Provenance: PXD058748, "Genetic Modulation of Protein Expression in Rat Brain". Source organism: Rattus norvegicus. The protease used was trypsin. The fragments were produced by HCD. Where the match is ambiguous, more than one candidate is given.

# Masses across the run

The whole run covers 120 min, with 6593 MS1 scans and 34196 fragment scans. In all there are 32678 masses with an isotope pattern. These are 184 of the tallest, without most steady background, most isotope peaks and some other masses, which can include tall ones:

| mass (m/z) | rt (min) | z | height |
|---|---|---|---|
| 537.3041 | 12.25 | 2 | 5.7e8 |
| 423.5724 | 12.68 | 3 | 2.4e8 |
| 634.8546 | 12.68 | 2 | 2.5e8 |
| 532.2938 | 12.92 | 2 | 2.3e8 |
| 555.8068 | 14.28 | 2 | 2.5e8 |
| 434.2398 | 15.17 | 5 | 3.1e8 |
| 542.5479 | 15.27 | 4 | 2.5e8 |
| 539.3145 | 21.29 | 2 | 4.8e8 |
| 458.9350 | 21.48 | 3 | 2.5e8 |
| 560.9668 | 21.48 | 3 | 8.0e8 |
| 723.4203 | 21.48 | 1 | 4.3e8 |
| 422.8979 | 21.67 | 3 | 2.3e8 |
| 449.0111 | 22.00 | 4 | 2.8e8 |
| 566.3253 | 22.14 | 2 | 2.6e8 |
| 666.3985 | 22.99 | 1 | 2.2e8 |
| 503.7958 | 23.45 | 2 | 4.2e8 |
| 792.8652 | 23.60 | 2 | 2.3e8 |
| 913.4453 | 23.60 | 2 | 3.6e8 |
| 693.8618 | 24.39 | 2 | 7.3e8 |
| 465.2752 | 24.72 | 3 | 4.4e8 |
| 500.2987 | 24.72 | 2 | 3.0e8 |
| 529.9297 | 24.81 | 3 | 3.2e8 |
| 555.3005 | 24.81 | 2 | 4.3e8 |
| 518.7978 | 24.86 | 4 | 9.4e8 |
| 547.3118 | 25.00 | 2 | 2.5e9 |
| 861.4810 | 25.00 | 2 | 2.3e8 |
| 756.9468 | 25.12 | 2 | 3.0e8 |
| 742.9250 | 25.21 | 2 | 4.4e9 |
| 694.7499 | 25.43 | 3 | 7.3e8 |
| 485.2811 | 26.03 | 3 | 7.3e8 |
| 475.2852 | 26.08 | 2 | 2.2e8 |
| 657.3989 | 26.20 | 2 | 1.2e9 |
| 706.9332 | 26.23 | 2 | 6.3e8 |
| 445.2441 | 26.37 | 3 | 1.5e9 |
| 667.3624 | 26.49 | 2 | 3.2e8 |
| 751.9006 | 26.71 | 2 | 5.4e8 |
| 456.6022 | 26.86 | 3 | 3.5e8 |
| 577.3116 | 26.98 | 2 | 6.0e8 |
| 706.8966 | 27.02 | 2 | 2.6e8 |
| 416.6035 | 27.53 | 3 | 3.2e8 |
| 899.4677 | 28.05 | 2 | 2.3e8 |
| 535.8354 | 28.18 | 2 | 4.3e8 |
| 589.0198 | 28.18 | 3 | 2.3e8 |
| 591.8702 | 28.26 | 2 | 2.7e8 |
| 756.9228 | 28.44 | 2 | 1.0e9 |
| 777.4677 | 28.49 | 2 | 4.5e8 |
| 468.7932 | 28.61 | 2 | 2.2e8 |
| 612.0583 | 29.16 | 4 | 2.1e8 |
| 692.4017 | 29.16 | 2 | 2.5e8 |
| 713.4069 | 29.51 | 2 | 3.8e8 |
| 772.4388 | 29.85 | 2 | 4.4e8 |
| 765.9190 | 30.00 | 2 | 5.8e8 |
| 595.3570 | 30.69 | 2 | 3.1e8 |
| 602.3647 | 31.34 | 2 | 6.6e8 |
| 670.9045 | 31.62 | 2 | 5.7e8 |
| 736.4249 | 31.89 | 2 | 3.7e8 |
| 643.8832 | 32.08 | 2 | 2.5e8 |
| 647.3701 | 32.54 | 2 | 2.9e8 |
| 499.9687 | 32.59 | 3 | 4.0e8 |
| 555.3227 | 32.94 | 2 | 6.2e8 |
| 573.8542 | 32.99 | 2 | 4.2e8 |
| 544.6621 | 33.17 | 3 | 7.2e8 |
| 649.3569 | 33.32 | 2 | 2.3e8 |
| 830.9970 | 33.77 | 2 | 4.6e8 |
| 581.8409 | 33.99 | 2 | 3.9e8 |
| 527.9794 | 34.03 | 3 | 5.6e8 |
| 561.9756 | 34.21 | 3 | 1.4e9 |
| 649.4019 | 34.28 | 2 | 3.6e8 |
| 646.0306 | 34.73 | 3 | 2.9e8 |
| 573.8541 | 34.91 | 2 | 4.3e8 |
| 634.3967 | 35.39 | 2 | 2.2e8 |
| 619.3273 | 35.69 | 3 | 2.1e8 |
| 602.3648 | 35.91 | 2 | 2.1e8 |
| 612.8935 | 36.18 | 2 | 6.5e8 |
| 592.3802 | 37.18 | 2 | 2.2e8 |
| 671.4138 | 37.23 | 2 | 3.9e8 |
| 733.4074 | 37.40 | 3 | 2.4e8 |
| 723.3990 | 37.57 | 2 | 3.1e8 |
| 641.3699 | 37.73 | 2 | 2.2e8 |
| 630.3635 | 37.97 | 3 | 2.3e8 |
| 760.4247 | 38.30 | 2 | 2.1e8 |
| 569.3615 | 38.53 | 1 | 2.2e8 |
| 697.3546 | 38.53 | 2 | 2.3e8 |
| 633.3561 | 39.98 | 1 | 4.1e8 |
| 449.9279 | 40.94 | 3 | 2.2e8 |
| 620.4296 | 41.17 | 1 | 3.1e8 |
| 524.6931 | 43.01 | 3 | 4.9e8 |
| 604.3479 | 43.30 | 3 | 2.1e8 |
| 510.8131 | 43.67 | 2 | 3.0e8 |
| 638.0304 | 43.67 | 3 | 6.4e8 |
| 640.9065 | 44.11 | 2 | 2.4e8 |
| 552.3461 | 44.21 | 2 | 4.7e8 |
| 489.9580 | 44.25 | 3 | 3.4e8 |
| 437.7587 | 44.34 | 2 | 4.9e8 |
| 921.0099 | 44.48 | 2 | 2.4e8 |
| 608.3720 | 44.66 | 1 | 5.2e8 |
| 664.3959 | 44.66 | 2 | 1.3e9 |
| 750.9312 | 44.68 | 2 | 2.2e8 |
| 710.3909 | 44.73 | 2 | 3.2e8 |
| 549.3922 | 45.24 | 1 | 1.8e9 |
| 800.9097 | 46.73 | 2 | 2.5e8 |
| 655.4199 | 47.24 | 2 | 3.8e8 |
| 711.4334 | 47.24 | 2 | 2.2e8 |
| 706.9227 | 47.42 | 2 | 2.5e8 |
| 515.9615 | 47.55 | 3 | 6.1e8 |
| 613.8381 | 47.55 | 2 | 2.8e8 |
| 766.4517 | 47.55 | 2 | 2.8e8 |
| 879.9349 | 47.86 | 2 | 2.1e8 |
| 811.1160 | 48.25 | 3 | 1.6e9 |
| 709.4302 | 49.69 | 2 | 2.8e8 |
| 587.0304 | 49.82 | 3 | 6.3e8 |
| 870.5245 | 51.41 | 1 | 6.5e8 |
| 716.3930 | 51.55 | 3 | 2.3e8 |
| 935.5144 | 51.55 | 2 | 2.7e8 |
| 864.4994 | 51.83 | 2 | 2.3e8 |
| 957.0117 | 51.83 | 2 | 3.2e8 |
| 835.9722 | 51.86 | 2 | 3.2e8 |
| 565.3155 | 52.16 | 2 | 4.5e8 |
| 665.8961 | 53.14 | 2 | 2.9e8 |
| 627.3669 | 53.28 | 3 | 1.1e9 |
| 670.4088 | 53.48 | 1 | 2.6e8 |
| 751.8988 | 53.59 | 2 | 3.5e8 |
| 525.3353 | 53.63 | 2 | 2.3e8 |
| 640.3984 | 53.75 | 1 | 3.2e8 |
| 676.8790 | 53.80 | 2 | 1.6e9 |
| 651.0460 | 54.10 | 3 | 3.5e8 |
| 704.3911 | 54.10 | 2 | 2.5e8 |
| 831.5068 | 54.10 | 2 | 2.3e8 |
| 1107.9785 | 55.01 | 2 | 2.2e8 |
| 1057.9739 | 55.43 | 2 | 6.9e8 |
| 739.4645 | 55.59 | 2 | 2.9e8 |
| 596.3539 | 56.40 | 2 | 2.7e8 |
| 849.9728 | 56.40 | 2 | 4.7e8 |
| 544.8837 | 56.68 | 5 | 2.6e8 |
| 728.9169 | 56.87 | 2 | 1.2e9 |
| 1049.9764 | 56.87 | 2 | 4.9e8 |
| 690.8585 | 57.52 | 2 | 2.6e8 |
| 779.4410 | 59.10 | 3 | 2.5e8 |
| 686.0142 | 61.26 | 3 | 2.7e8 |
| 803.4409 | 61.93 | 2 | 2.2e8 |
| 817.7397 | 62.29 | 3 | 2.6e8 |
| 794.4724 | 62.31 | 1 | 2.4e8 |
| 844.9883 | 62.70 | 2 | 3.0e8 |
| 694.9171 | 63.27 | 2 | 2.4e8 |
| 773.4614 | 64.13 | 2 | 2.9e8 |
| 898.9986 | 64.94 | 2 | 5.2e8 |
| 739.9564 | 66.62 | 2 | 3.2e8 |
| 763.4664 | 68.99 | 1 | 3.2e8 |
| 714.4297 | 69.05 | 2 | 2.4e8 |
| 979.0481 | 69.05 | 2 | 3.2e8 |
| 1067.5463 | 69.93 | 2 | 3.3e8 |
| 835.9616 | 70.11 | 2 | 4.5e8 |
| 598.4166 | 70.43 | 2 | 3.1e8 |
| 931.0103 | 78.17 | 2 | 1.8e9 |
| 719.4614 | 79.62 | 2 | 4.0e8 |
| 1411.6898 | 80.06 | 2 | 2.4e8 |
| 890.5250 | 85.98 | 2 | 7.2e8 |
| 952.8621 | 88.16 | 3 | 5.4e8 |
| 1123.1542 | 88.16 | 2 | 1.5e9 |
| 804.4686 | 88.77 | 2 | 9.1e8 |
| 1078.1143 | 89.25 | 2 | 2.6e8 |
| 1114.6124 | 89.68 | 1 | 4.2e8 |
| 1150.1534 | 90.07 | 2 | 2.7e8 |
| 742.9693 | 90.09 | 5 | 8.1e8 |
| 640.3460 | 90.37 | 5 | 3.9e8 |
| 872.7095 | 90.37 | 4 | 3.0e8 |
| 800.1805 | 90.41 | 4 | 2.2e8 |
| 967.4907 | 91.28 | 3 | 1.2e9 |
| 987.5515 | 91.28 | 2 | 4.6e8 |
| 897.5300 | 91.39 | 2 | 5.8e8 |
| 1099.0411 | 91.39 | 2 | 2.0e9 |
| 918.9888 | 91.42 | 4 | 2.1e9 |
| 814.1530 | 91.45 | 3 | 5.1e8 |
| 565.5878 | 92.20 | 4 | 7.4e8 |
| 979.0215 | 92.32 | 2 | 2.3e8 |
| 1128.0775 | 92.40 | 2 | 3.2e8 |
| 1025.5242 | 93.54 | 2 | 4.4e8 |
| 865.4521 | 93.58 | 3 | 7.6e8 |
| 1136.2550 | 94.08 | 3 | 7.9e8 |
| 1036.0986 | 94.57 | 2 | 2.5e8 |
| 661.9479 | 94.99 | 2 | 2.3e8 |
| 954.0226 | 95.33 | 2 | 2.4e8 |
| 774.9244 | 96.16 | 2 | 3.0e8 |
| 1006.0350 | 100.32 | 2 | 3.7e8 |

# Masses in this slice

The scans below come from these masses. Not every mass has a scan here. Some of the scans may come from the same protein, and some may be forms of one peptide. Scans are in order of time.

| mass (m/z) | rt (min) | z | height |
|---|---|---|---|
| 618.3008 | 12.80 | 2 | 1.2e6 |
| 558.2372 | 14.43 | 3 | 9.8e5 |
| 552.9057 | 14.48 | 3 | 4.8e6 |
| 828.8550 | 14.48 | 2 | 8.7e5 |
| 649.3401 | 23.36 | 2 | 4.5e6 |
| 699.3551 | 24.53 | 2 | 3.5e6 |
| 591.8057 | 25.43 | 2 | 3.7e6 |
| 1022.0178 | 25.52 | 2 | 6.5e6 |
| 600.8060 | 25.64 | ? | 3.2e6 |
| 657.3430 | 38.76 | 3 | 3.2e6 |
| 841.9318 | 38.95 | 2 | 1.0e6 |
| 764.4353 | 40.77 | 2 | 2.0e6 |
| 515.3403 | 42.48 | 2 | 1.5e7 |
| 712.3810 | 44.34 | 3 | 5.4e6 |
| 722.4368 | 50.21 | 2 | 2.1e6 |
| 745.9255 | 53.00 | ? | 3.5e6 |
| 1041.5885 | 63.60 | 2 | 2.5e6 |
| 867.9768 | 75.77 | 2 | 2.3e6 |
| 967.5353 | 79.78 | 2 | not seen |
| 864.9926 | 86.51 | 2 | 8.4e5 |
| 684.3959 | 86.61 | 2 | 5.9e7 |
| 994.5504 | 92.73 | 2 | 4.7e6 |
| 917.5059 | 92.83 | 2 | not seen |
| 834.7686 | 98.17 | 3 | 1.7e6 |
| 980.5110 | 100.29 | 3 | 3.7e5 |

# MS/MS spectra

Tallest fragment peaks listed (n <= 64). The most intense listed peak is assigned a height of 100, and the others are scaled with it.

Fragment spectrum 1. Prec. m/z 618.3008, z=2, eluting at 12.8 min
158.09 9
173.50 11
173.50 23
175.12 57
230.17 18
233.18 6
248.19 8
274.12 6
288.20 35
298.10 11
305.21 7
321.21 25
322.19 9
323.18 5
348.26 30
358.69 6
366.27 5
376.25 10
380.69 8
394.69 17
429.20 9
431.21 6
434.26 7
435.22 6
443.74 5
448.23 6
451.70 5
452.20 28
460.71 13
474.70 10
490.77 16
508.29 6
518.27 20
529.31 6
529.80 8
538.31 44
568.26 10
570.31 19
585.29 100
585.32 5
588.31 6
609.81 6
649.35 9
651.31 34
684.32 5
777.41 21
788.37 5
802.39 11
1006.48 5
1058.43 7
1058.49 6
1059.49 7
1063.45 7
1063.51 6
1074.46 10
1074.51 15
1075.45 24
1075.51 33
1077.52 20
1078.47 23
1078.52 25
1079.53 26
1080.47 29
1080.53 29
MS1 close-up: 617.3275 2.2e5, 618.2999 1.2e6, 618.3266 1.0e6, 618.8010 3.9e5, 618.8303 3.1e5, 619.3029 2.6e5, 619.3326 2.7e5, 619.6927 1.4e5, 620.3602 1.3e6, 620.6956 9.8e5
Peak annotations:
175.12 → y1 +R
288.20 → y2 +L
448.23 → y3 +C[Carbamidomethyl]
585.29 → y4 +H
376.25 → b1 +[TMTpro]-A
651.31 → b3 +C[Carbamidomethyl]D
788.37 → b4 +H
394.69 → b4^2
474.70 → b5^2 +C[Carbamidomethyl]
158.09 → y1-17
431.21 → y3-17
568.26 → y4-17
518.27 → b2-18
348.26 → a1
305.21 → whole tag
Candidates, best first: {"[TMTpro]-AC[Carbamidomethyl]DHC[Carbamidomethyl]LR": "90%"}
Source protein: Protein-lysine N-trimethyltransferase SMYD5 (Smyd5, D3ZII8)

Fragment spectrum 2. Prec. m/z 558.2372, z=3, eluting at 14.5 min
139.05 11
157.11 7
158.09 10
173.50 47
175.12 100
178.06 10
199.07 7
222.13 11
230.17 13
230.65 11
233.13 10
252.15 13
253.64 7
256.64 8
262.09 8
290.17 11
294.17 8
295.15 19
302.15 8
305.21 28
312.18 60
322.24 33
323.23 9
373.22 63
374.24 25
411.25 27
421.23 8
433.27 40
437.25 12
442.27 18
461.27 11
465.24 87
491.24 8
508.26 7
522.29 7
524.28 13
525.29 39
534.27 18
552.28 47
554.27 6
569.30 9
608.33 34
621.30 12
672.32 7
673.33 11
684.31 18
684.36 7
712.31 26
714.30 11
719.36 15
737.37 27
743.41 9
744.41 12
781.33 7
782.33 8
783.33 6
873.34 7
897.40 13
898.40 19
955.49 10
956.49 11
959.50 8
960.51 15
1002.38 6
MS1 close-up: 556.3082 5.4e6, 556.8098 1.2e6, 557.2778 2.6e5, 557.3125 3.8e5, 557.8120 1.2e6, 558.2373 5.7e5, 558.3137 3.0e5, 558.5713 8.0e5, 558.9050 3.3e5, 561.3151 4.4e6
Peak annotations:
175.12 → y1 +R
312.18 → y2 +H
411.25 → y3 +V
525.29 → y4 +N
672.32 → y5 +M[Oxidation]
465.24 → b1 +[TMTpro]-C[Carbamidomethyl]
552.28 → b2 +S
712.31 → b3 +C[Carbamidomethyl]
157.11 → y1-18
158.09 → y1-17
294.17 → y2-18
295.15 → y2-17
508.26 → y4-17
608.33 → y5-64
737.37 → y6-64
897.40 → y7-64
534.27 → b2-18
437.25 → a1
524.28 → a2
684.31 → a3
262.09 → int M[Oxidation]N
305.21 → whole tag
Candidates, best first: {"[TMTpro]-C[Carbamidomethyl]SC[Carbamidomethyl]C[Carbamidomethyl]EM[Oxidation]NVHR": "99%"}
Source protein: Protein kinase C gamma type (Prkcg, P63319)

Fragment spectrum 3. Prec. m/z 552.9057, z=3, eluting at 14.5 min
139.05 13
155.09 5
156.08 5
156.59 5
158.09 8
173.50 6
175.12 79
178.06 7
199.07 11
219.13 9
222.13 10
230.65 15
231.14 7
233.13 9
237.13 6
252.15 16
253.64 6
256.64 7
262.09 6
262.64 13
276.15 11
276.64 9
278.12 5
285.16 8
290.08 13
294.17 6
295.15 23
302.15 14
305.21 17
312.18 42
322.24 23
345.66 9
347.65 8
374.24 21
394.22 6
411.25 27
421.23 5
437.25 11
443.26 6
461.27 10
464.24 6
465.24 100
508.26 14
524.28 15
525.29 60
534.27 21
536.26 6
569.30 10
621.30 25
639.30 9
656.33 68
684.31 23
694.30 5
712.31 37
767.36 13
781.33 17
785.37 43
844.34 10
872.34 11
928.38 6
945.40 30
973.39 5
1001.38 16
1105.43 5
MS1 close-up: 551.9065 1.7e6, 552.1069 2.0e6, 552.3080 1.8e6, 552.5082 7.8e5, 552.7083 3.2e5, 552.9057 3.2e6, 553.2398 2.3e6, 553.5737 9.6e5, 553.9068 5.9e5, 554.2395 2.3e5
Against scan 2, this peptide measures about 15.99 Da lighter. Recurring here: that scan's b1, b3, y1, y2, y3 and y4. Moved by the same mass: that scan's y5 to 656.33.
Peak annotations:
175.12 → y1 +R
312.18 → y2 +H
156.59 → y2^2
411.25 → y3 +V
525.29 → y4 +N
656.33 → y5 +M
785.37 → y6 +E
945.40 → y7 +C[Carbamidomethyl]
1105.43 → y8 +C[Carbamidomethyl]
465.24 → b1 +[TMTpro]-C[Carbamidomethyl]
712.31 → b3 +SC[Carbamidomethyl]
872.34 → b4 +C[Carbamidomethyl]
1001.38 → b5 +E
158.09 → y1-17
294.17 → y2-18
295.15 → y2-17
394.22 → y3-17
508.26 → y4-17
639.30 → y5-17
767.36 → y6-18
928.38 → y7-17
534.27 → b2-18
694.30 → b3-18
437.25 → a1
524.28 → a2
684.31 → a3
844.34 → a4
973.39 → a5
237.13 → int VH
262.09 → int C[Carbamidomethyl]E-28
290.08 → int C[Carbamidomethyl]E
305.21 → whole tag
Candidates, best first: {"[TMTpro]-C[Carbamidomethyl]SC[Carbamidomethyl]C[Carbamidomethyl]EMNVHR": "99%"}
Source protein: Protein kinase C gamma type (Prkcg, P63319)

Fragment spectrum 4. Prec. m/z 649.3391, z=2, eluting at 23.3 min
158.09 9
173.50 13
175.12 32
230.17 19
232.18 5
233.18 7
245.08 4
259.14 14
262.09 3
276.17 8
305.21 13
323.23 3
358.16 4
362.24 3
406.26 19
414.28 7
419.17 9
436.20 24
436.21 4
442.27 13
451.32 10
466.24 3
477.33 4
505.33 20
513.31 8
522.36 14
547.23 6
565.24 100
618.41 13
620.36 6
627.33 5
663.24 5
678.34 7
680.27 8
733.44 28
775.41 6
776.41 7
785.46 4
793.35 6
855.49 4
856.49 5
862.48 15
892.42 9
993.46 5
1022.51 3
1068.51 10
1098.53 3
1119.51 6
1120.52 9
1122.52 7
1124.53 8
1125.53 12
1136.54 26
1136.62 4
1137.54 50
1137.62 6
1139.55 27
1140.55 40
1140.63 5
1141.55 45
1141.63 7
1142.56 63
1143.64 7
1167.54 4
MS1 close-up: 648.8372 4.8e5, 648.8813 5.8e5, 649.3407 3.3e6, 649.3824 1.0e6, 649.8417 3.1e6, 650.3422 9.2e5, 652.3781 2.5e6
Peak annotations:
175.12 → y1 +R
276.17 → y2 +T
436.20 → y3 +C[Carbamidomethyl]
565.24 → y4 +E
680.27 → y5 +D
793.35 → y6 +I
892.42 → y7 +V
406.26 → b1 +[TMTpro]-T
505.33 → b2 +V
618.41 → b3 +I
733.44 → b4 +D
862.48 → b5 +E
1022.51 → b6 +C[Carbamidomethyl]
158.09 → y1-17
259.14 → y2-17
419.17 → y3-17
547.23 → y4-18
663.24 → y5-17
477.33 → a2
358.16 → int IDE
305.21 → whole tag
Candidates, best first: {"[TMTpro]-TVIDEC[Carbamidomethyl]TR": "99%"}
Source protein: Zinc finger and BTB domain containing 20 (Zbtb20, D4A1U1)

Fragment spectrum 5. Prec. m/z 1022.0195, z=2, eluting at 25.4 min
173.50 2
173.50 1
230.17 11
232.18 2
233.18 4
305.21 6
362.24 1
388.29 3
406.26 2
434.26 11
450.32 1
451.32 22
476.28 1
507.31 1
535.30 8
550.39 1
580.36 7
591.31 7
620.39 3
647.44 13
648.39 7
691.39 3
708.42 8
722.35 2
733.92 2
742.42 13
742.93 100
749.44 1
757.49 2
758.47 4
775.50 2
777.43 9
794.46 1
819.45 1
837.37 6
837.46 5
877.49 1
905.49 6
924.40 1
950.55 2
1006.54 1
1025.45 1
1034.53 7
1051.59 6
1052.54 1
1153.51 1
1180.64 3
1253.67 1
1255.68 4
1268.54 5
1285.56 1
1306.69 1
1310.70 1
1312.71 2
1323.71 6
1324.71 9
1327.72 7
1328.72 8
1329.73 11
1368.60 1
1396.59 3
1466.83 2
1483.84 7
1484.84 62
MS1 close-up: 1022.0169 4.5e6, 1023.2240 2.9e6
Peak annotations:
451.32 → y1 +K[TMTpro]
550.39 → y2 +V
647.44 → y3 +P
775.50 → y4 +Q
362.24 → b1 +[TMTpro]-G
476.28 → b2 +N
591.31 → b3 +D
722.35 → b4 +M
837.37 → b5 +D
924.40 → b6 +S
1025.45 → b7 +T
1153.51 → b8 +Q
1268.54 → b9 +D
1396.59 → b10 +Q
757.49 → y4-18
758.47 → y4-17
1368.60 → a10
305.21 → whole tag
Candidates, best first: {"[TMTpro]-GNDMDSTQDQPVK[TMTpro]": "99%"}
Source protein: Glycylpeptide N-tetradecanoyltransferase 1 (Nmt1, Q8K1Q0)

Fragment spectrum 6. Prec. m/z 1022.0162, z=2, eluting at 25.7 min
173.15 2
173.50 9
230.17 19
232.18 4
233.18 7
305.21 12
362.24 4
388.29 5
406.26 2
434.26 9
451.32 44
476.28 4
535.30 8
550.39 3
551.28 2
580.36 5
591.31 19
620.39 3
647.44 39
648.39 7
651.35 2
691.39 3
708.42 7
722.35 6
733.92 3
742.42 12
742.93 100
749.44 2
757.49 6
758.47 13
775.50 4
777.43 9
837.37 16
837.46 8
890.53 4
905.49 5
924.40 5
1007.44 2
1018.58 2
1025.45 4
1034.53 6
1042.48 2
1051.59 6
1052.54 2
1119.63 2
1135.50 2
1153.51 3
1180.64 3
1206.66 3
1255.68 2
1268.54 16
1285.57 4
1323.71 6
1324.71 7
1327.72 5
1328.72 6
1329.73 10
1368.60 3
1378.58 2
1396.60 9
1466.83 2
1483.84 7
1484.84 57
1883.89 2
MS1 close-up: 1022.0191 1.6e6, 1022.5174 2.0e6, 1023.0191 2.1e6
The same precursor as scan 5 and at about the same time. Recurring here: that scan's b7, b8, b9, b10, y1, y2, y3 and y4.
Peak annotations:
451.32 → y1 +K[TMTpro]
550.39 → y2 +V
647.44 → y3 +P
775.50 → y4 +Q
890.53 → y5 +D
1018.58 → y6 +Q
1119.63 → y7 +T
1206.66 → y8 +S
362.24 → b1 +[TMTpro]-G
476.28 → b2 +N
591.31 → b3 +D
722.35 → b4 +M
837.37 → b5 +D
924.40 → b6 +S
1025.45 → b7 +T
1153.51 → b8 +Q
1268.54 → b9 +D
1396.60 → b10 +Q
757.49 → y4-18
758.47 → y4-17
1007.44 → b7-18
1135.50 → b8-18
1378.58 → b10-18
1368.60 → a10
305.21 → whole tag
Candidates, best first: {"[TMTpro]-GNDMDSTQDQPVK[TMTpro]": "99%"}
Source protein: Glycylpeptide N-tetradecanoyltransferase 1 (Nmt1, Q8K1Q0)

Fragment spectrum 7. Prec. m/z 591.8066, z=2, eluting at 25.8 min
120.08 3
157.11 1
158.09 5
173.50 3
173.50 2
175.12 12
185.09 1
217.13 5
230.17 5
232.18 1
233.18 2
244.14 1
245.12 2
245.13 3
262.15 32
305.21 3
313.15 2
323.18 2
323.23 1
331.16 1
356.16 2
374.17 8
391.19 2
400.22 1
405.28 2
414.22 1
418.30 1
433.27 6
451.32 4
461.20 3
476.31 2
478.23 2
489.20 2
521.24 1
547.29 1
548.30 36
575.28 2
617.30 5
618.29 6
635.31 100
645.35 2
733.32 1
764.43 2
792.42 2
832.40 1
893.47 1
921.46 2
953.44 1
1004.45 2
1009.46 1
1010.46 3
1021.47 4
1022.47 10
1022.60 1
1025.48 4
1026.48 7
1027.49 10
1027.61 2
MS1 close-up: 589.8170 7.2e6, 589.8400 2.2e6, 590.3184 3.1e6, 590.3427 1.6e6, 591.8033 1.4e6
Peak annotations:
175.12 → y1 +R
262.15 → y2 +S
391.19 → y3 +E
635.31 → y5 +PF
433.27 → b1 +[TMTpro]-Q
548.30 → b2 +D
645.35 → b3 +P
792.42 → b4 +F
921.46 → b5 +E
157.11 → y1-18
158.09 → y1-17
244.14 → y2-18
245.12 → y2-17
374.17 → y3-17
521.24 → y4-17
617.30 → y5-18
618.29 → y5-17
733.32 → y6-17
405.28 → a1
764.43 → a4
893.47 → a5
217.13 → int PF-28
245.13 → int PF
461.20 → int PFES
489.20 → int DPFE
120.08 → imm(F)
305.21 → whole tag
Candidates, best first: {"[TMTpro]-QDPFESR": "85%"}
Source protein: Oxysterol-binding protein (Osbpl11, A6IRL8)

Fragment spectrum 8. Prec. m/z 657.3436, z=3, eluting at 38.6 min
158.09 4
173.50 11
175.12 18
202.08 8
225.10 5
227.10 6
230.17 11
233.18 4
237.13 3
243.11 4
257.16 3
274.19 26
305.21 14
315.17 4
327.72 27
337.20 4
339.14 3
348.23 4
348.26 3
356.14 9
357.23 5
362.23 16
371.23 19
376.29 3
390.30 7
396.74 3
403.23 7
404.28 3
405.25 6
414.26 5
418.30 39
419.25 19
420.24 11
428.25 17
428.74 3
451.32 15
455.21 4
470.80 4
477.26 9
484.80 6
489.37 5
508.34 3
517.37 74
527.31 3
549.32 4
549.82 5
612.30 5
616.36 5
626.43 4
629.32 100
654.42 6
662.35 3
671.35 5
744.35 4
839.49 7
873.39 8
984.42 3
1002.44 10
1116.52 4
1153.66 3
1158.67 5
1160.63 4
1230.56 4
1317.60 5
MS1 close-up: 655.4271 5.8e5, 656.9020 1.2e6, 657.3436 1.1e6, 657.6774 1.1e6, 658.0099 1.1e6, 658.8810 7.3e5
Peak annotations:
175.12 → y1 +R
274.19 → y2 +V
403.23 → y3 +E
629.32 → y5 +PE
315.17 → y5^2
744.35 → y6 +D
873.39 → y7 +E
1002.44 → y8 +E
418.30 → b1 +[TMTpro]-L
517.37 → b2 +V
654.42 → b3 +H
327.72 → b3^2
371.23 → b4^2 +S
428.25 → b5^2 +N
484.80 → b6^2 +L
549.32 → b7^2 +E
671.35 → b9^2 +ED
158.09 → y1-17
257.16 → y2-17
612.30 → y5-17
984.42 → y8-18
362.23 → b4-18^2
419.25 → b5-18^2
662.35 → b9-18^2
390.30 → a1
489.37 → a2
626.43 → a3
202.08 → int SN
225.10 → int HS
227.10 → int PE
237.13 → int VH
339.14 → int HSN
356.14 → int PEE
455.21 → int PEEV
305.21 → whole tag
549.82 → b7^2 13C
Candidates, best first: {"[TMTpro]-LVHSNLEEDPEEVR": "99%"}
Source protein: Intraflagellar transport protein 22 homolog (Ift22, Q5FVJ7)

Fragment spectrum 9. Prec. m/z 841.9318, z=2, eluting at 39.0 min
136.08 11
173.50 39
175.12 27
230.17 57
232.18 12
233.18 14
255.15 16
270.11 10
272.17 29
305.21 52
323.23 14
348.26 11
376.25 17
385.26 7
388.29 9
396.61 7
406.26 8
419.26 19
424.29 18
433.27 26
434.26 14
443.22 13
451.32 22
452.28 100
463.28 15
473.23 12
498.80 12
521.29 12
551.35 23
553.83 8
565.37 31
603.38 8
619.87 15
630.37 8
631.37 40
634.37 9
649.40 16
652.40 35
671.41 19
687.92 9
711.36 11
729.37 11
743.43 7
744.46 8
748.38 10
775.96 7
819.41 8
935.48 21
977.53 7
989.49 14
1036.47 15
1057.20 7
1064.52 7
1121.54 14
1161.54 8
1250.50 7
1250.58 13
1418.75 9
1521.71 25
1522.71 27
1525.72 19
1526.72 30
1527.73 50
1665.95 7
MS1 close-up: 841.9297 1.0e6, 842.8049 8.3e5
Peak annotations:
175.12 → y1 +R
272.17 → y2 +P
385.26 → y3 +I
935.48 → y8
1064.52 → y9 +E
1121.54 → y10 +G
1250.58 → y11 +E
433.27 → b1 +[TMTpro]-Q
748.38 → b4 +EGE
819.41 → b5 +A
1036.47 → b7 +C[Carbamidomethyl]G
255.15 → y2-17
136.08 → imm(Y)
305.21 → whole tag
Candidates, best first: {"[TMTpro]-QEGEAC[Carbamidomethyl]GVYIPR": "90%"}
Source protein: Insulin-like growth factor-binding protein 2 (Igfbp2, P12843)

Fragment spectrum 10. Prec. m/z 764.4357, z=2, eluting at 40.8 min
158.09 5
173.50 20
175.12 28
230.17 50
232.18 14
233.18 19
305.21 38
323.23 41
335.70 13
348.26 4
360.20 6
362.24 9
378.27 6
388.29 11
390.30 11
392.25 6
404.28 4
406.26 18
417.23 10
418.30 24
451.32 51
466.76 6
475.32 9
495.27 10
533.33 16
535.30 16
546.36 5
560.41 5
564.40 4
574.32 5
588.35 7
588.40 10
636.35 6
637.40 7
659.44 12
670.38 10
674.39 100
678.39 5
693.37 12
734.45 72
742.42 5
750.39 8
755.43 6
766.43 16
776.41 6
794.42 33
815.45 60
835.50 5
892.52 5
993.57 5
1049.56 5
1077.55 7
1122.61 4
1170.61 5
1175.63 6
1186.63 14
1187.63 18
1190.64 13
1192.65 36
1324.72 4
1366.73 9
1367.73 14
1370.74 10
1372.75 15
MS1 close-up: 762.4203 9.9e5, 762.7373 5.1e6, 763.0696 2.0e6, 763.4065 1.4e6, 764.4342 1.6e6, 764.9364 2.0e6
Peak annotations:
451.32 → y1 +K[TMTpro]
637.40 → y2 +W
734.45 → y3 +P
835.50 → y4 +T
892.52 → y5 +G
993.57 → y6 +T
1122.61 → y7 +E
406.26 → b1 +[TMTpro]-T
535.30 → b2 +E
636.35 → b3 +T
693.37 → b4 +G
794.42 → b5 +T
1077.55 → b7 +PW
776.41 → b5-18
378.27 → a1
766.43 → a5
1049.56 → a7
755.43 → precursor-18^2
305.21 → whole tag
Candidates, best first: {"[TMTpro]-TETGTPWK[TMTpro]": "99%"}
Source protein: Oxysterol-binding protein (Osbpl11, A6IRL8)

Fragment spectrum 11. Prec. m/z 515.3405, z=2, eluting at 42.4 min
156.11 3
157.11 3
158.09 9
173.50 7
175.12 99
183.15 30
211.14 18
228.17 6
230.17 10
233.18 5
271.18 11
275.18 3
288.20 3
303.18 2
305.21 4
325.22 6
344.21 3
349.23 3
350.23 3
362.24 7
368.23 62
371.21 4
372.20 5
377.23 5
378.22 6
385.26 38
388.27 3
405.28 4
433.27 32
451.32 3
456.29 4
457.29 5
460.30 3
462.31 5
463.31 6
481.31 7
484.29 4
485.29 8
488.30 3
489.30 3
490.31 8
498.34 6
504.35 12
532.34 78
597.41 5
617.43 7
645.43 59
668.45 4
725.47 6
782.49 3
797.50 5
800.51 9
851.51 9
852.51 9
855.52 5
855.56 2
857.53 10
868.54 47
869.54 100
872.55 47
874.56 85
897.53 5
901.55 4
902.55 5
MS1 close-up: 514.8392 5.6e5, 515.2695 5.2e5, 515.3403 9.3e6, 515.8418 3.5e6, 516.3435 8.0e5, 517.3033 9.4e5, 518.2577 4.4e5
Peak annotations:
175.12 → y1 +R
288.20 → y2 +I
385.26 → y3 +P
498.34 → y4 +I
597.41 → y5 +V
668.45 → y6 +A
362.24 → b1 +[TMTpro]-G
433.27 → b2 +A
532.34 → b3 +V
645.43 → b4 +I
855.56 → b6 +PI
157.11 → y1-18
158.09 → y1-17
271.18 → y2-17
368.23 → y3-17
481.31 → y4-17
405.28 → a2
504.35 → a3
617.43 → a4
183.15 → int IP-28
211.14 → int IP
305.21 → whole tag
Candidates, best first: {"[TMTpro]-GAVIPIR": "99%"}
Source protein: S-adenosylmethionine synthase isoform type-2 (Mat2a, P18298)

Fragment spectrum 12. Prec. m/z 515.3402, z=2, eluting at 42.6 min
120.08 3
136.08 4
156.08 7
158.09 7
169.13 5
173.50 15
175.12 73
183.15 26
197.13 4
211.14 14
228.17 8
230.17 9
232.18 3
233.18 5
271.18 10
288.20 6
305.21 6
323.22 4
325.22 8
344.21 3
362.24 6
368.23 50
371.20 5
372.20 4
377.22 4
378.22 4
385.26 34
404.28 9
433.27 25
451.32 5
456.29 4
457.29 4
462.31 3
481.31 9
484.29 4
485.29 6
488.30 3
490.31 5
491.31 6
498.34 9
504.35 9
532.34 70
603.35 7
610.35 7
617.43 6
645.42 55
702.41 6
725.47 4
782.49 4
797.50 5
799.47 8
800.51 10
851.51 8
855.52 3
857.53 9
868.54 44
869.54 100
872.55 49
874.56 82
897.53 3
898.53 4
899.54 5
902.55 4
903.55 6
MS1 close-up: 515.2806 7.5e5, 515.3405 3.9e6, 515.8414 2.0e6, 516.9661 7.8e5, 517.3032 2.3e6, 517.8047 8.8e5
The same precursor as scan 11 and at about the same time. The peaks in common include that scan's b1, b2, b3, b4, y1, y2, y3 and y4.
Peak annotations:
175.12 → y1 +R
288.20 → y2 +I
385.26 → y3 +P
498.34 → y4 +I
362.24 → b1 +[TMTpro]-G
433.27 → b2 +A
532.34 → b3 +V
645.42 → b4 +I
158.09 → y1-17
271.18 → y2-17
368.23 → y3-17
481.31 → y4-17
504.35 → a3
617.43 → a4
305.21 → whole tag
Candidates, best first: {"[TMTpro]-GAVIPIR": "98%"}
Source protein: S-adenosylmethionine synthase isoform type-2 (Mat2a, P18298)

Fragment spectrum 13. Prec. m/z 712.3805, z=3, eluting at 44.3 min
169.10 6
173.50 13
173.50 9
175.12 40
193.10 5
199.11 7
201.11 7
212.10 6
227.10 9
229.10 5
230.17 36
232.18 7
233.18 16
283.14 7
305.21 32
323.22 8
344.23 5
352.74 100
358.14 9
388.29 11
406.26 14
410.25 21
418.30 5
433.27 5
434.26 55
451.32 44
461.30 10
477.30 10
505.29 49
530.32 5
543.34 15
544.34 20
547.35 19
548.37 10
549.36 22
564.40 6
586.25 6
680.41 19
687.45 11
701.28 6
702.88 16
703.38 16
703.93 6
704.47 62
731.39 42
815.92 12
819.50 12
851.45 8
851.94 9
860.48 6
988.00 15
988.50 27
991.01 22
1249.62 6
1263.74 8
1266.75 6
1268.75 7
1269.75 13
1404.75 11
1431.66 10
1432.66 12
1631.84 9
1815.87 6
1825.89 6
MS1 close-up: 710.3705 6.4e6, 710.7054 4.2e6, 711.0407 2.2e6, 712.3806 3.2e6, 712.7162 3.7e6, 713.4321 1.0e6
Peak annotations:
175.12 → y1 +R
704.47 → y3 +PK[TMTpro]
352.74 → y3^2
819.50 → y4 +D
410.25 → y4^2
1404.75 → y9
702.88 → y9^2
815.92 → y11^2 +PE
851.45 → y12^2 +A
434.26 → b1 +[TMTpro]-E
505.29 → b2 +A
731.39 → b4 +PE
1431.66 → b10
687.45 → y3-17
344.23 → y3-17^2
406.26 → a1
477.30 → a2
169.10 → int AP
199.11 → int PE-28
201.11 → int PM-28
227.10 → int PE
229.10 → int PM
358.14 → int EPM
586.25 → int PMELD
701.28 → int PMELDD
305.21 → whole tag
703.38 → y9^2 13C
851.94 → y12^2 13C
1432.66 → b10 13C
Candidates, best first: {"[TMTpro]-EAPEPMELDDPK[TMTpro]R": "99%"}
Source protein: Signal transducer and activator of transcription 1 (Stat1, A0A0G2JX93)

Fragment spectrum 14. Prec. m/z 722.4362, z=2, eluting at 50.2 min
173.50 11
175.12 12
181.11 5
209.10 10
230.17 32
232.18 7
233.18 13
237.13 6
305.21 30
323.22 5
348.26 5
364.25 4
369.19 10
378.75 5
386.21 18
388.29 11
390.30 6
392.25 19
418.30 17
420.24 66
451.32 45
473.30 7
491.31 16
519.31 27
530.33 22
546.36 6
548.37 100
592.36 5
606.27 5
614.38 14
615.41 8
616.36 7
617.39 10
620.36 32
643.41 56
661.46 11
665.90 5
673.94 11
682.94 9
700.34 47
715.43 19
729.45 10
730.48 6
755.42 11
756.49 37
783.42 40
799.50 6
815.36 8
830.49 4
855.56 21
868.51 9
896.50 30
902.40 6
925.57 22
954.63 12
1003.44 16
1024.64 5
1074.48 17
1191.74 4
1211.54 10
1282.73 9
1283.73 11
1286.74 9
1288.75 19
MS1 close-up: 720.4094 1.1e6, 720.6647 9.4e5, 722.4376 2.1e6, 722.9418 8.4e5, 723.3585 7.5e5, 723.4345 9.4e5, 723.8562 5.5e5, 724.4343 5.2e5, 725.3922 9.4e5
Peak annotations:
451.32 → y1 +K[TMTpro]
614.38 → y2 +Y
715.43 → y3 +T
925.57 → y5 +PI
1024.64 → y6 +V
420.24 → b1 +[TMTpro]-D
519.31 → b2 +V
616.36 → b3 +P
729.45 → b4 +I
830.49 → b5 +T
392.25 → a1
491.31 → a2
305.21 → whole tag
Candidates, best first: {"[TMTpro]-DVPITYK[TMTpro]": "99%"}
Source protein: DNA-directed RNA polymerase subunit beta (Polr3b, A0ABK0L8N3)

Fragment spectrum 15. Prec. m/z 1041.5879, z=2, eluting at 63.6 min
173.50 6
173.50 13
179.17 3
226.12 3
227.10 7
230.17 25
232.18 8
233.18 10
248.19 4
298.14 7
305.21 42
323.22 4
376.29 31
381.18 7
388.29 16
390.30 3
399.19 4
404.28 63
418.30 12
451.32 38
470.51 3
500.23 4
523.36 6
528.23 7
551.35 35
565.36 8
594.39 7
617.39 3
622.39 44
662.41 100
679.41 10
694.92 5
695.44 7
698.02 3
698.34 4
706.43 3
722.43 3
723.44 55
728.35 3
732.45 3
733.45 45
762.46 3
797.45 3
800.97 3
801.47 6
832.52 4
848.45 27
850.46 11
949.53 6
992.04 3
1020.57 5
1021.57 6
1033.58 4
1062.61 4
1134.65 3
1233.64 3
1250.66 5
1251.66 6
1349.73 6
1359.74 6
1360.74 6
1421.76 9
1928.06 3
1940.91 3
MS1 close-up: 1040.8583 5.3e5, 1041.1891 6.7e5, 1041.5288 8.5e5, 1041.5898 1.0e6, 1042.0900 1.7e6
Peak annotations:
451.32 → y1 +K[TMTpro]
565.36 → y2 +N
662.41 → y3 +P
733.45 → y4 +A
832.52 → y5 +V
1062.61 → y7 +TE
1359.74 → y10 +PEA
404.28 → b1 +[TMTpro]-V
551.35 → b2 +F
622.39 → b3 +A
723.44 → b4 +T
949.53 → b6 +PE
1020.57 → b7 +A
1250.66 → b9 +TE
1349.73 → b10 +V
376.29 → a1
523.36 → a2
594.39 → a3
695.44 → a4
227.10 → int PE
298.14 → int PEA
399.19 → int ATPE
528.23 → int PEATE
305.21 → whole tag
1251.66 → b9 13C
1360.74 → y10 13C
Candidates, best first: {"[TMTpro]-VFATPEATEVAPNK[TMTpro]": "99%"}
Source protein: Basal cell adhesion molecule (Bcam, Q9ESS6)

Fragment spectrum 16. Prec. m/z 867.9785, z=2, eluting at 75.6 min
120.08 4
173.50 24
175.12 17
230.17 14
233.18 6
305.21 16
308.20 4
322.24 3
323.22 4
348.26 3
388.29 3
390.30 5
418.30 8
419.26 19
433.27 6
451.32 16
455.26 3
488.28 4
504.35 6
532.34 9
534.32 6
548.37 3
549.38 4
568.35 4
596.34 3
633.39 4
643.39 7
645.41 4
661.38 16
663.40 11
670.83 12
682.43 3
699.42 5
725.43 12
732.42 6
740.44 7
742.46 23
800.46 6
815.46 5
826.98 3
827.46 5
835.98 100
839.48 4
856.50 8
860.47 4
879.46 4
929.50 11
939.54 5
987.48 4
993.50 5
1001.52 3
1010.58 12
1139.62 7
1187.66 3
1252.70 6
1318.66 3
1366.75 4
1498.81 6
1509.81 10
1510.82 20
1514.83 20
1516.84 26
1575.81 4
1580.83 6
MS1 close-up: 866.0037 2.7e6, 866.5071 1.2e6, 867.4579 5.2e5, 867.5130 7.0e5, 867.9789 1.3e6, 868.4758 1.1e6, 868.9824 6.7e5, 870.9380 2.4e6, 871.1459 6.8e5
Peak annotations:
175.12 → y1 +R
645.41 → y5
742.46 → y6 +P
856.50 → y7 +N
419.26 → b1 +[TMTpro]-N
532.34 → b2 +L
661.38 → b3 +E
732.42 → b4 +A
879.46 → b5 +M[Oxidation]
993.50 → b6 +N
725.43 → y6-17
839.48 → y7-17
939.54 → y8-64
1010.58 → y9-64
1139.62 → y10-64
1252.70 → y11-64
815.46 → b5-64
929.50 → b6-64
504.35 → a2
633.39 → a3
835.98 → precursor-64^2
308.20 → int PPL
455.26 → int PPLF
568.35 → int PPLFL
120.08 → imm(F)
305.21 → whole tag
Candidates, best first: {"[TMTpro]-NLEAM[Oxidation]NPPLFLR": "99%"}
Source protein: Ubiquitin conjugation factor E4 A (Ube4a, Q6P7A2)

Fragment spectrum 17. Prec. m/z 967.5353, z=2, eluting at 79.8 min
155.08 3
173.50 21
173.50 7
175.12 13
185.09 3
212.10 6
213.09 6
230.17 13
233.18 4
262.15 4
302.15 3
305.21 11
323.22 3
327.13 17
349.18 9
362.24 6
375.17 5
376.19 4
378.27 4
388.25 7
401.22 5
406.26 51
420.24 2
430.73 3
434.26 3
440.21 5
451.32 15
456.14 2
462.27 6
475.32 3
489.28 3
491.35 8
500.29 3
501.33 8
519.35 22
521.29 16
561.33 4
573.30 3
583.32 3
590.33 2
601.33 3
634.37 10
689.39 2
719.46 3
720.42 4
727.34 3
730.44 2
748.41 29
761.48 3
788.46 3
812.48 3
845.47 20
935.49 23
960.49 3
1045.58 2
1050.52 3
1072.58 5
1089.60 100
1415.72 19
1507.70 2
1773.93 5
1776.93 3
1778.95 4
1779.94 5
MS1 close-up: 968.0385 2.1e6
Peak annotations:
175.12 → y1 +R
376.19 → y3 +SN
489.28 → y4 +L
590.33 → y5 +T
689.39 → y6 +V
788.46 → y7 +V
1089.60 → y10 +PGF
1415.72 → y13 +PND
406.26 → b1 +[TMTpro]-T
519.35 → b2 +I
730.44 → b4 +PN
845.47 → b5 +D
573.30 → y5-17
1072.58 → y10-17
501.33 → b2-18
378.27 → a1
491.35 → a2
155.08 → int PG
185.09 → int DP-28
212.10 → int PN
213.09 → int DP
302.15 → int PGF
327.13 → int PND
401.22 → int PGFV
440.21 → int IPND
500.29 → int PGFVV
601.33 → int PGFVVT
305.21 → whole tag
Candidates, best first: {"[TMTpro]-TIPNDPGFVVTLSNR": "99%"}
Source protein: Ubiquitin carboxyl-terminal hydrolase 7 (Usp7, Q4VSI4)

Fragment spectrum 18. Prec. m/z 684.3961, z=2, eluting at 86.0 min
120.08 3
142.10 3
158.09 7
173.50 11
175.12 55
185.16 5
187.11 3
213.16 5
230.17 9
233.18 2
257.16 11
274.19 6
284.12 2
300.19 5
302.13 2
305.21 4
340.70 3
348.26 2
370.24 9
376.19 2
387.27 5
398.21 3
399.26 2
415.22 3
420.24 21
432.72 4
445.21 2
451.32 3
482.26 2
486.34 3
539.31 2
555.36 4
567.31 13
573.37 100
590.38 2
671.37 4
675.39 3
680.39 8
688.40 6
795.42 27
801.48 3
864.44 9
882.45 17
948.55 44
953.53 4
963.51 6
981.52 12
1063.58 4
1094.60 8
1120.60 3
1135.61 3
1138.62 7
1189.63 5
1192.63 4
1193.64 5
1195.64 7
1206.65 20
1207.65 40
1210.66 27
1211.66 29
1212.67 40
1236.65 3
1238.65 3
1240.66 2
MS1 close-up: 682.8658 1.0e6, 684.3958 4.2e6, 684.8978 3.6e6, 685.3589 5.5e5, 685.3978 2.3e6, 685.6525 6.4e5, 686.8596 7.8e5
Peak annotations:
175.12 → y1 +R
274.19 → y2 +V
387.27 → y3 +L
486.34 → y4 +V
573.37 → y5 +S
688.40 → y6 +D
801.48 → y7 +I
948.55 → y8 +F
420.24 → b1 +[TMTpro]-D
567.31 → b2 +F
680.39 → b3 +I
795.42 → b4 +D
882.45 → b5 +S
981.52 → b6 +V
1094.60 → b7 +L
158.09 → y1-17
257.16 → y2-17
370.24 → y3-17
555.36 → y5-18
671.37 → y6-17
864.44 → b5-18
963.51 → b6-18
539.31 → a2
953.53 → a6
675.39 → precursor-18^2
185.16 → int VL-28
187.11 → int SV
213.16 → int VL
284.12 → int DSV-18
300.19 → int SVL
302.13 → int DSV
376.19 → int FID
399.26 → int SVLV
415.22 → int IDSV
120.08 → imm(F)
305.21 → whole tag
Candidates, best first: {"[TMTpro]-DFIDSVLVR": "99%"}
Source protein: Target of myb1 like 2 membrane trafficking protein (Tom1l2, A0A8I5ZP70)

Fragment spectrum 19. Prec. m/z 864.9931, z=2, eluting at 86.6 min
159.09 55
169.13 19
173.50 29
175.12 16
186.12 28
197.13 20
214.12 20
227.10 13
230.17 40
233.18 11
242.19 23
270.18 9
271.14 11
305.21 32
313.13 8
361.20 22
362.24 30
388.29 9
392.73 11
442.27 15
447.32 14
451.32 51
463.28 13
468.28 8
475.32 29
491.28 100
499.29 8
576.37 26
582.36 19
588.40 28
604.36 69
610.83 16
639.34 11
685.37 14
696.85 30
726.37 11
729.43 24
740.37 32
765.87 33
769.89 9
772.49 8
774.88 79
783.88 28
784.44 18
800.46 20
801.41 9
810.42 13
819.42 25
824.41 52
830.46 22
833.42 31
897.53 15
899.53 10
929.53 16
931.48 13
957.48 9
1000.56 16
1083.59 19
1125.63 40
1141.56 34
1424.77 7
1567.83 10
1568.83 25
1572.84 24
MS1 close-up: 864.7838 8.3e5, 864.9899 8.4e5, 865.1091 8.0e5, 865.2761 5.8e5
Peak annotations:
451.32 → y1 +K[TMTpro]
582.36 → y2 +M
729.43 → y3 +F
800.46 → y4 +A
899.53 → y5 +V
1125.63 → y7 +PE
362.24 → b1 +[TMTpro]-G
491.28 → b2 +E
604.36 → b3 +I
830.46 → b5 +PE
929.53 → b6 +V
1000.56 → b7 +A
463.28 → a2
576.37 → a3
305.21 → whole tag
Candidates, best first: {"[TMTpro]-GEIPEVAFMK[TMTpro]": "99%"}
Source protein: Nuclear RNA export factor 1 (Nxf1, O88984)

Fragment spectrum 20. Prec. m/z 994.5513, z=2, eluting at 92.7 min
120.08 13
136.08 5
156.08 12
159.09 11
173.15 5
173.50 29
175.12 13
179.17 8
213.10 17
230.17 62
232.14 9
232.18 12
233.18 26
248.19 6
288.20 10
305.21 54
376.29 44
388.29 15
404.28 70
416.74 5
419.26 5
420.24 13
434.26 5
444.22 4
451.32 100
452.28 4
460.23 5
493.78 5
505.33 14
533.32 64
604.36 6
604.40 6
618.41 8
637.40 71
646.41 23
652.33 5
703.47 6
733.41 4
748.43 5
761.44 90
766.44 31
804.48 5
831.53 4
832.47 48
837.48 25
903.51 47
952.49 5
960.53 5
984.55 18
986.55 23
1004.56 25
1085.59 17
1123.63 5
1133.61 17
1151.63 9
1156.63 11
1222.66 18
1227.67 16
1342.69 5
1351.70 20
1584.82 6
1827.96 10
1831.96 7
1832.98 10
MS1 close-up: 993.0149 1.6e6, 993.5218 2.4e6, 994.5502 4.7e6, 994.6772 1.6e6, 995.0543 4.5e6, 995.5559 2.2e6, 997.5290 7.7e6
Peak annotations:
451.32 → y1 +K[TMTpro]
637.40 → y2 +W
766.44 → y3 +E
837.48 → y4 +A
984.55 → y5 +F
1085.59 → y6 +T
1156.63 → y7 +A
1227.67 → y8 +A
1342.69 → y9 +D
1584.82 → y11 +EL
404.28 → b1 +[TMTpro]-V
533.32 → b2 +E
646.41 → b3 +L
761.44 → b4 +D
832.47 → b5 +A
903.51 → b6 +A
1004.56 → b7 +T
1151.63 → b8 +F
1222.66 → b9 +A
1351.70 → b10 +E
748.43 → y3-18
986.55 → b7-18
1133.61 → b8-18
376.29 → a1
505.33 → a2
618.41 → a3
804.48 → a5
1123.63 → a8
120.08 → imm(F)
159.09 → imm(W)
305.21 → whole tag
Candidates, best first: {"[TMTpro]-VELDAATFAEWK[TMTpro]": "99%"}
Source protein: Alpha-N-acetylgalactosaminidase (Naga, Q66H12)

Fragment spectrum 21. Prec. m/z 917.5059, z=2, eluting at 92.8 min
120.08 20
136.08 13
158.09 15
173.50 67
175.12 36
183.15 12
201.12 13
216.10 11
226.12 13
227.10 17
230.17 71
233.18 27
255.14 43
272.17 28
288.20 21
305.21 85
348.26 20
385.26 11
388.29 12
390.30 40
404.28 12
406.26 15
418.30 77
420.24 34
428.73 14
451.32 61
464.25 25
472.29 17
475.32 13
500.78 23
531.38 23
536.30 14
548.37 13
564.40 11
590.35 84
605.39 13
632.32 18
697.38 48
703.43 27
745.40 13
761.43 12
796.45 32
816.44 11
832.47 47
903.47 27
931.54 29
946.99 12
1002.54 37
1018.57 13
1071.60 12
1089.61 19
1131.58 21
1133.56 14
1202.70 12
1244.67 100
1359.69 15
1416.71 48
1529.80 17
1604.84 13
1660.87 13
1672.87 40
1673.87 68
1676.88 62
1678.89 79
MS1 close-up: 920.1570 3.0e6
Peak annotations:
175.12 → y1 +R
272.17 → y2 +P
385.26 → y3 +L
472.29 → y4 +S
632.32 → y5 +C[Carbamidomethyl]
745.40 → y6 +L
816.44 → y7 +A
903.47 → y8 +S
1002.54 → y9 +V
1131.58 → y10 +E
1244.67 → y11 +L
1359.69 → y12 +D
1416.71 → y13 +G
418.30 → b1 +[TMTpro]-L
475.32 → b2 +G
590.35 → b3 +D
703.43 → b4 +L
832.47 → b5 +E
931.54 → b6 +V
1018.57 → b7 +S
1089.61 → b8 +A
1202.70 → b9 +L
158.09 → y1-17
255.14 → y2-17
1071.60 → b8-18
390.30 → a1
201.12 → int SL
305.21 → whole tag
Candidates, best first: {"[TMTpro]-LGDLEVSALC[Carbamidomethyl]SLPR": "99%"}
Source protein: P-type phospholipid transporter (Abca1, A0A8I5ZLK5)

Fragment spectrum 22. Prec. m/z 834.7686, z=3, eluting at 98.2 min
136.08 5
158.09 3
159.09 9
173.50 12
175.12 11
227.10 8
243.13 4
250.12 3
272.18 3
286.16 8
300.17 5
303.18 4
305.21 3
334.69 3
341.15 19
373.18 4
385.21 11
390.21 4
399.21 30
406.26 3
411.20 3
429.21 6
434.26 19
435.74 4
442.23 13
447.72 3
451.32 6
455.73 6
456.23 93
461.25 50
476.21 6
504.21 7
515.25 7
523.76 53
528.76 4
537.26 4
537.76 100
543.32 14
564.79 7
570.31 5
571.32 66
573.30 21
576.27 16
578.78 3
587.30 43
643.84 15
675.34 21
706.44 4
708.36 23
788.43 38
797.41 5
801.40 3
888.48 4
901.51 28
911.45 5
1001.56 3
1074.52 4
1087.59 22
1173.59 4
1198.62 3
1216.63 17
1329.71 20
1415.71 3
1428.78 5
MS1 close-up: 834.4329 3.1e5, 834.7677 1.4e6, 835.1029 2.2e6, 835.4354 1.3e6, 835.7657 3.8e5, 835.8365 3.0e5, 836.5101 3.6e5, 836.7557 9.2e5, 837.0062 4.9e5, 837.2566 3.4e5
Peak annotations:
175.12 → y1 +R
303.18 → y3 +GA
390.21 → y4 +S
461.25 → y5 +A
576.27 → y6 +D
675.34 → y7 +V
788.43 → y8 +L
901.51 → y9 +L
1087.59 → y10 +W
1216.63 → y11 +E
1329.71 → y12 +L
1428.78 → y13 +V
434.26 → b1 +[TMTpro]-E
571.32 → b2 +H
286.16 → b2^2
334.69 → b3^2 +P
797.41 → b4 +E
399.21 → b4^2
911.45 → b5 +N
456.23 → b5^2
1074.52 → b6 +Y
537.76 → b6^2
1173.59 → b7 +V
587.30 → b7^2
643.84 → b8^2 +L
1415.71 → b9 +E
708.36 → b9^2
801.40 → b10^2 +W
158.09 → y1-17
373.18 → y4-17
1198.62 → y11-18
447.72 → b5-17^2
528.76 → b6-18^2
578.78 → b7-17^2
406.26 → a1
543.32 → a2
227.10 → int PE
243.13 → int LE
272.18 → int WL-28
300.17 → int WL
341.15 → int PEN
411.20 → int LEW-18
429.21 → int LEW
504.21 → int PENY
136.08 → imm(Y)
159.09 → imm(W)
305.21 → whole tag
Candidates, best first: {"[TMTpro]-EHPENYVLEWLLVDASGAR": "99%"}
Source protein: Basal cell adhesion molecule (Bcam, Q9ESS6)

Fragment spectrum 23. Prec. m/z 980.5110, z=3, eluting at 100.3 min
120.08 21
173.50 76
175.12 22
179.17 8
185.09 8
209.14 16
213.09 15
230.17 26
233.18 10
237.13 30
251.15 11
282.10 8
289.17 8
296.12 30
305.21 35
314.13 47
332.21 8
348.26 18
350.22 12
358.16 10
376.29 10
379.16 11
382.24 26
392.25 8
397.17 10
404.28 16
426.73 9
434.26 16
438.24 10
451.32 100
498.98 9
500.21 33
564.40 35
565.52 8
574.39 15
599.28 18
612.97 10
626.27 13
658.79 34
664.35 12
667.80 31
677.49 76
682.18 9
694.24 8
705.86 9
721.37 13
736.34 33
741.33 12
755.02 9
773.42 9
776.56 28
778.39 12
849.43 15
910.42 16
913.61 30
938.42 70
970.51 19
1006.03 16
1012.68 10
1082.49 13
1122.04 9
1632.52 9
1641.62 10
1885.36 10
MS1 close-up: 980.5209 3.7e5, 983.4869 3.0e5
Peak annotations:
451.32 → y1 +K[TMTpro]
564.40 → y2 +L
677.49 → y3 +L
776.56 → y4 +V
913.61 → y5 +H
1012.68 → y6 +V
434.26 → b1 +[TMTpro]-E
664.35 → b3 +TE
721.37 → b4 +G
778.39 → b5 +G
938.42 → b6 +C[Carbamidomethyl]
1082.49 → b17^2
910.42 → a6
296.12 → int PDT-18
314.13 → int PDT
350.22 → int HVL
358.16 → int IED
120.08 → imm(F)
305.21 → whole tag
Candidates, best first: {"[TMTpro]-ETEGGC[Carbamidomethyl]PDTTFIEDAVHVLLK[TMTpro]": "99%"}
Source protein: Ankyrin repeat and IBR domain-containing protein 1 (Ankib1, D4A731)

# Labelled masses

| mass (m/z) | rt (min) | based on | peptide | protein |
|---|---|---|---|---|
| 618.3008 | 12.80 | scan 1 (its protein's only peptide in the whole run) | [TMTpro]-AC[Carbamidomethyl]DHC[Carbamidomethyl]LR | Smyd5 (rests on one peptide) |
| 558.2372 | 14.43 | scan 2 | [TMTpro]-C[Carbamidomethyl]SC[Carbamidomethyl]C[Carbamidomethyl]EM[Oxidation]NVHR | Prkcg |
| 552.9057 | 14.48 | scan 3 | [TMTpro]-C[Carbamidomethyl]SC[Carbamidomethyl]C[Carbamidomethyl]EMNVHR | Prkcg |
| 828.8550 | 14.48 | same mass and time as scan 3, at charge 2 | [TMTpro]-C[Carbamidomethyl]SC[Carbamidomethyl]C[Carbamidomethyl]EMNVHR | Prkcg |
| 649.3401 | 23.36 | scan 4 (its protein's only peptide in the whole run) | [TMTpro]-TVIDEC[Carbamidomethyl]TR | Zbtb20 (rests on one peptide) |
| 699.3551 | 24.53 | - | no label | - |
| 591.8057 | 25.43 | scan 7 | [TMTpro]-QDPFESR | Osbpl11 |
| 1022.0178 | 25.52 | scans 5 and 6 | [TMTpro]-GNDMDSTQDQPVK[TMTpro] | Nmt1 |
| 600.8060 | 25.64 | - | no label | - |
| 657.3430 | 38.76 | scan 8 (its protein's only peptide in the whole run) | [TMTpro]-LVHSNLEEDPEEVR | Ift22 (rests on one peptide) |
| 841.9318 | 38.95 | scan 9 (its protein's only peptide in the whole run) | [TMTpro]-QEGEAC[Carbamidomethyl]GVYIPR | Igfbp2 (rests on one peptide) |
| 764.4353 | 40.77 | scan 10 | [TMTpro]-TETGTPWK[TMTpro] | Osbpl11 |
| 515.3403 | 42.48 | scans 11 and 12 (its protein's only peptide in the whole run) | [TMTpro]-GAVIPIR | Mat2a (rests on one peptide) |
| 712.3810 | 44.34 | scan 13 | [TMTpro]-EAPEPMELDDPK[TMTpro]R | Stat1 |
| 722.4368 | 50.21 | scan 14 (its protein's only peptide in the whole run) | [TMTpro]-DVPITYK[TMTpro] | Polr3b (rests on one peptide) |
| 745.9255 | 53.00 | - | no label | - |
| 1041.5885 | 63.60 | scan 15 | [TMTpro]-VFATPEATEVAPNK[TMTpro] | Bcam |
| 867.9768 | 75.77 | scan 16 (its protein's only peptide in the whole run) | [TMTpro]-NLEAM[Oxidation]NPPLFLR | Ube4a (rests on one peptide) |
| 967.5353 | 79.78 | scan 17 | [TMTpro]-TIPNDPGFVVTLSNR | Usp7 |
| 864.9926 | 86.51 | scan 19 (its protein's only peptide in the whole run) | [TMTpro]-GEIPEVAFMK[TMTpro] | Nxf1 (rests on one peptide) |
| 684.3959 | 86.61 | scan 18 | [TMTpro]-DFIDSVLVR | Tom1l2 |
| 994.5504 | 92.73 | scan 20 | [TMTpro]-VELDAATFAEWK[TMTpro] | Naga |
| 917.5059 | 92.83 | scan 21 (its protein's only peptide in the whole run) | [TMTpro]-LGDLEVSALC[Carbamidomethyl]SLPR | Abca1 (rests on one peptide) |
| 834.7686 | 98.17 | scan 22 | [TMTpro]-EHPENYVLEWLLVDASGAR | Bcam |
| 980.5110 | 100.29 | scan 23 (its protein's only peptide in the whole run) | [TMTpro]-ETEGGC[Carbamidomethyl]PDTTFIEDAVHVLLK[TMTpro] | Ankib1 (rests on one peptide) |

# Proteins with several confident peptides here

- Scans 7 and 10: 2 peptides of Oxysterol-binding protein (Osbpl11, A6IRL8). These scans cover residues 677-683 and 720-727 of its 754 residues.
- Scans 15 and 22: 2 peptides of Basal cell adhesion molecule (Bcam, Q9ESS6). These scans cover residues 51-69 and 137-150 of its 624 residues.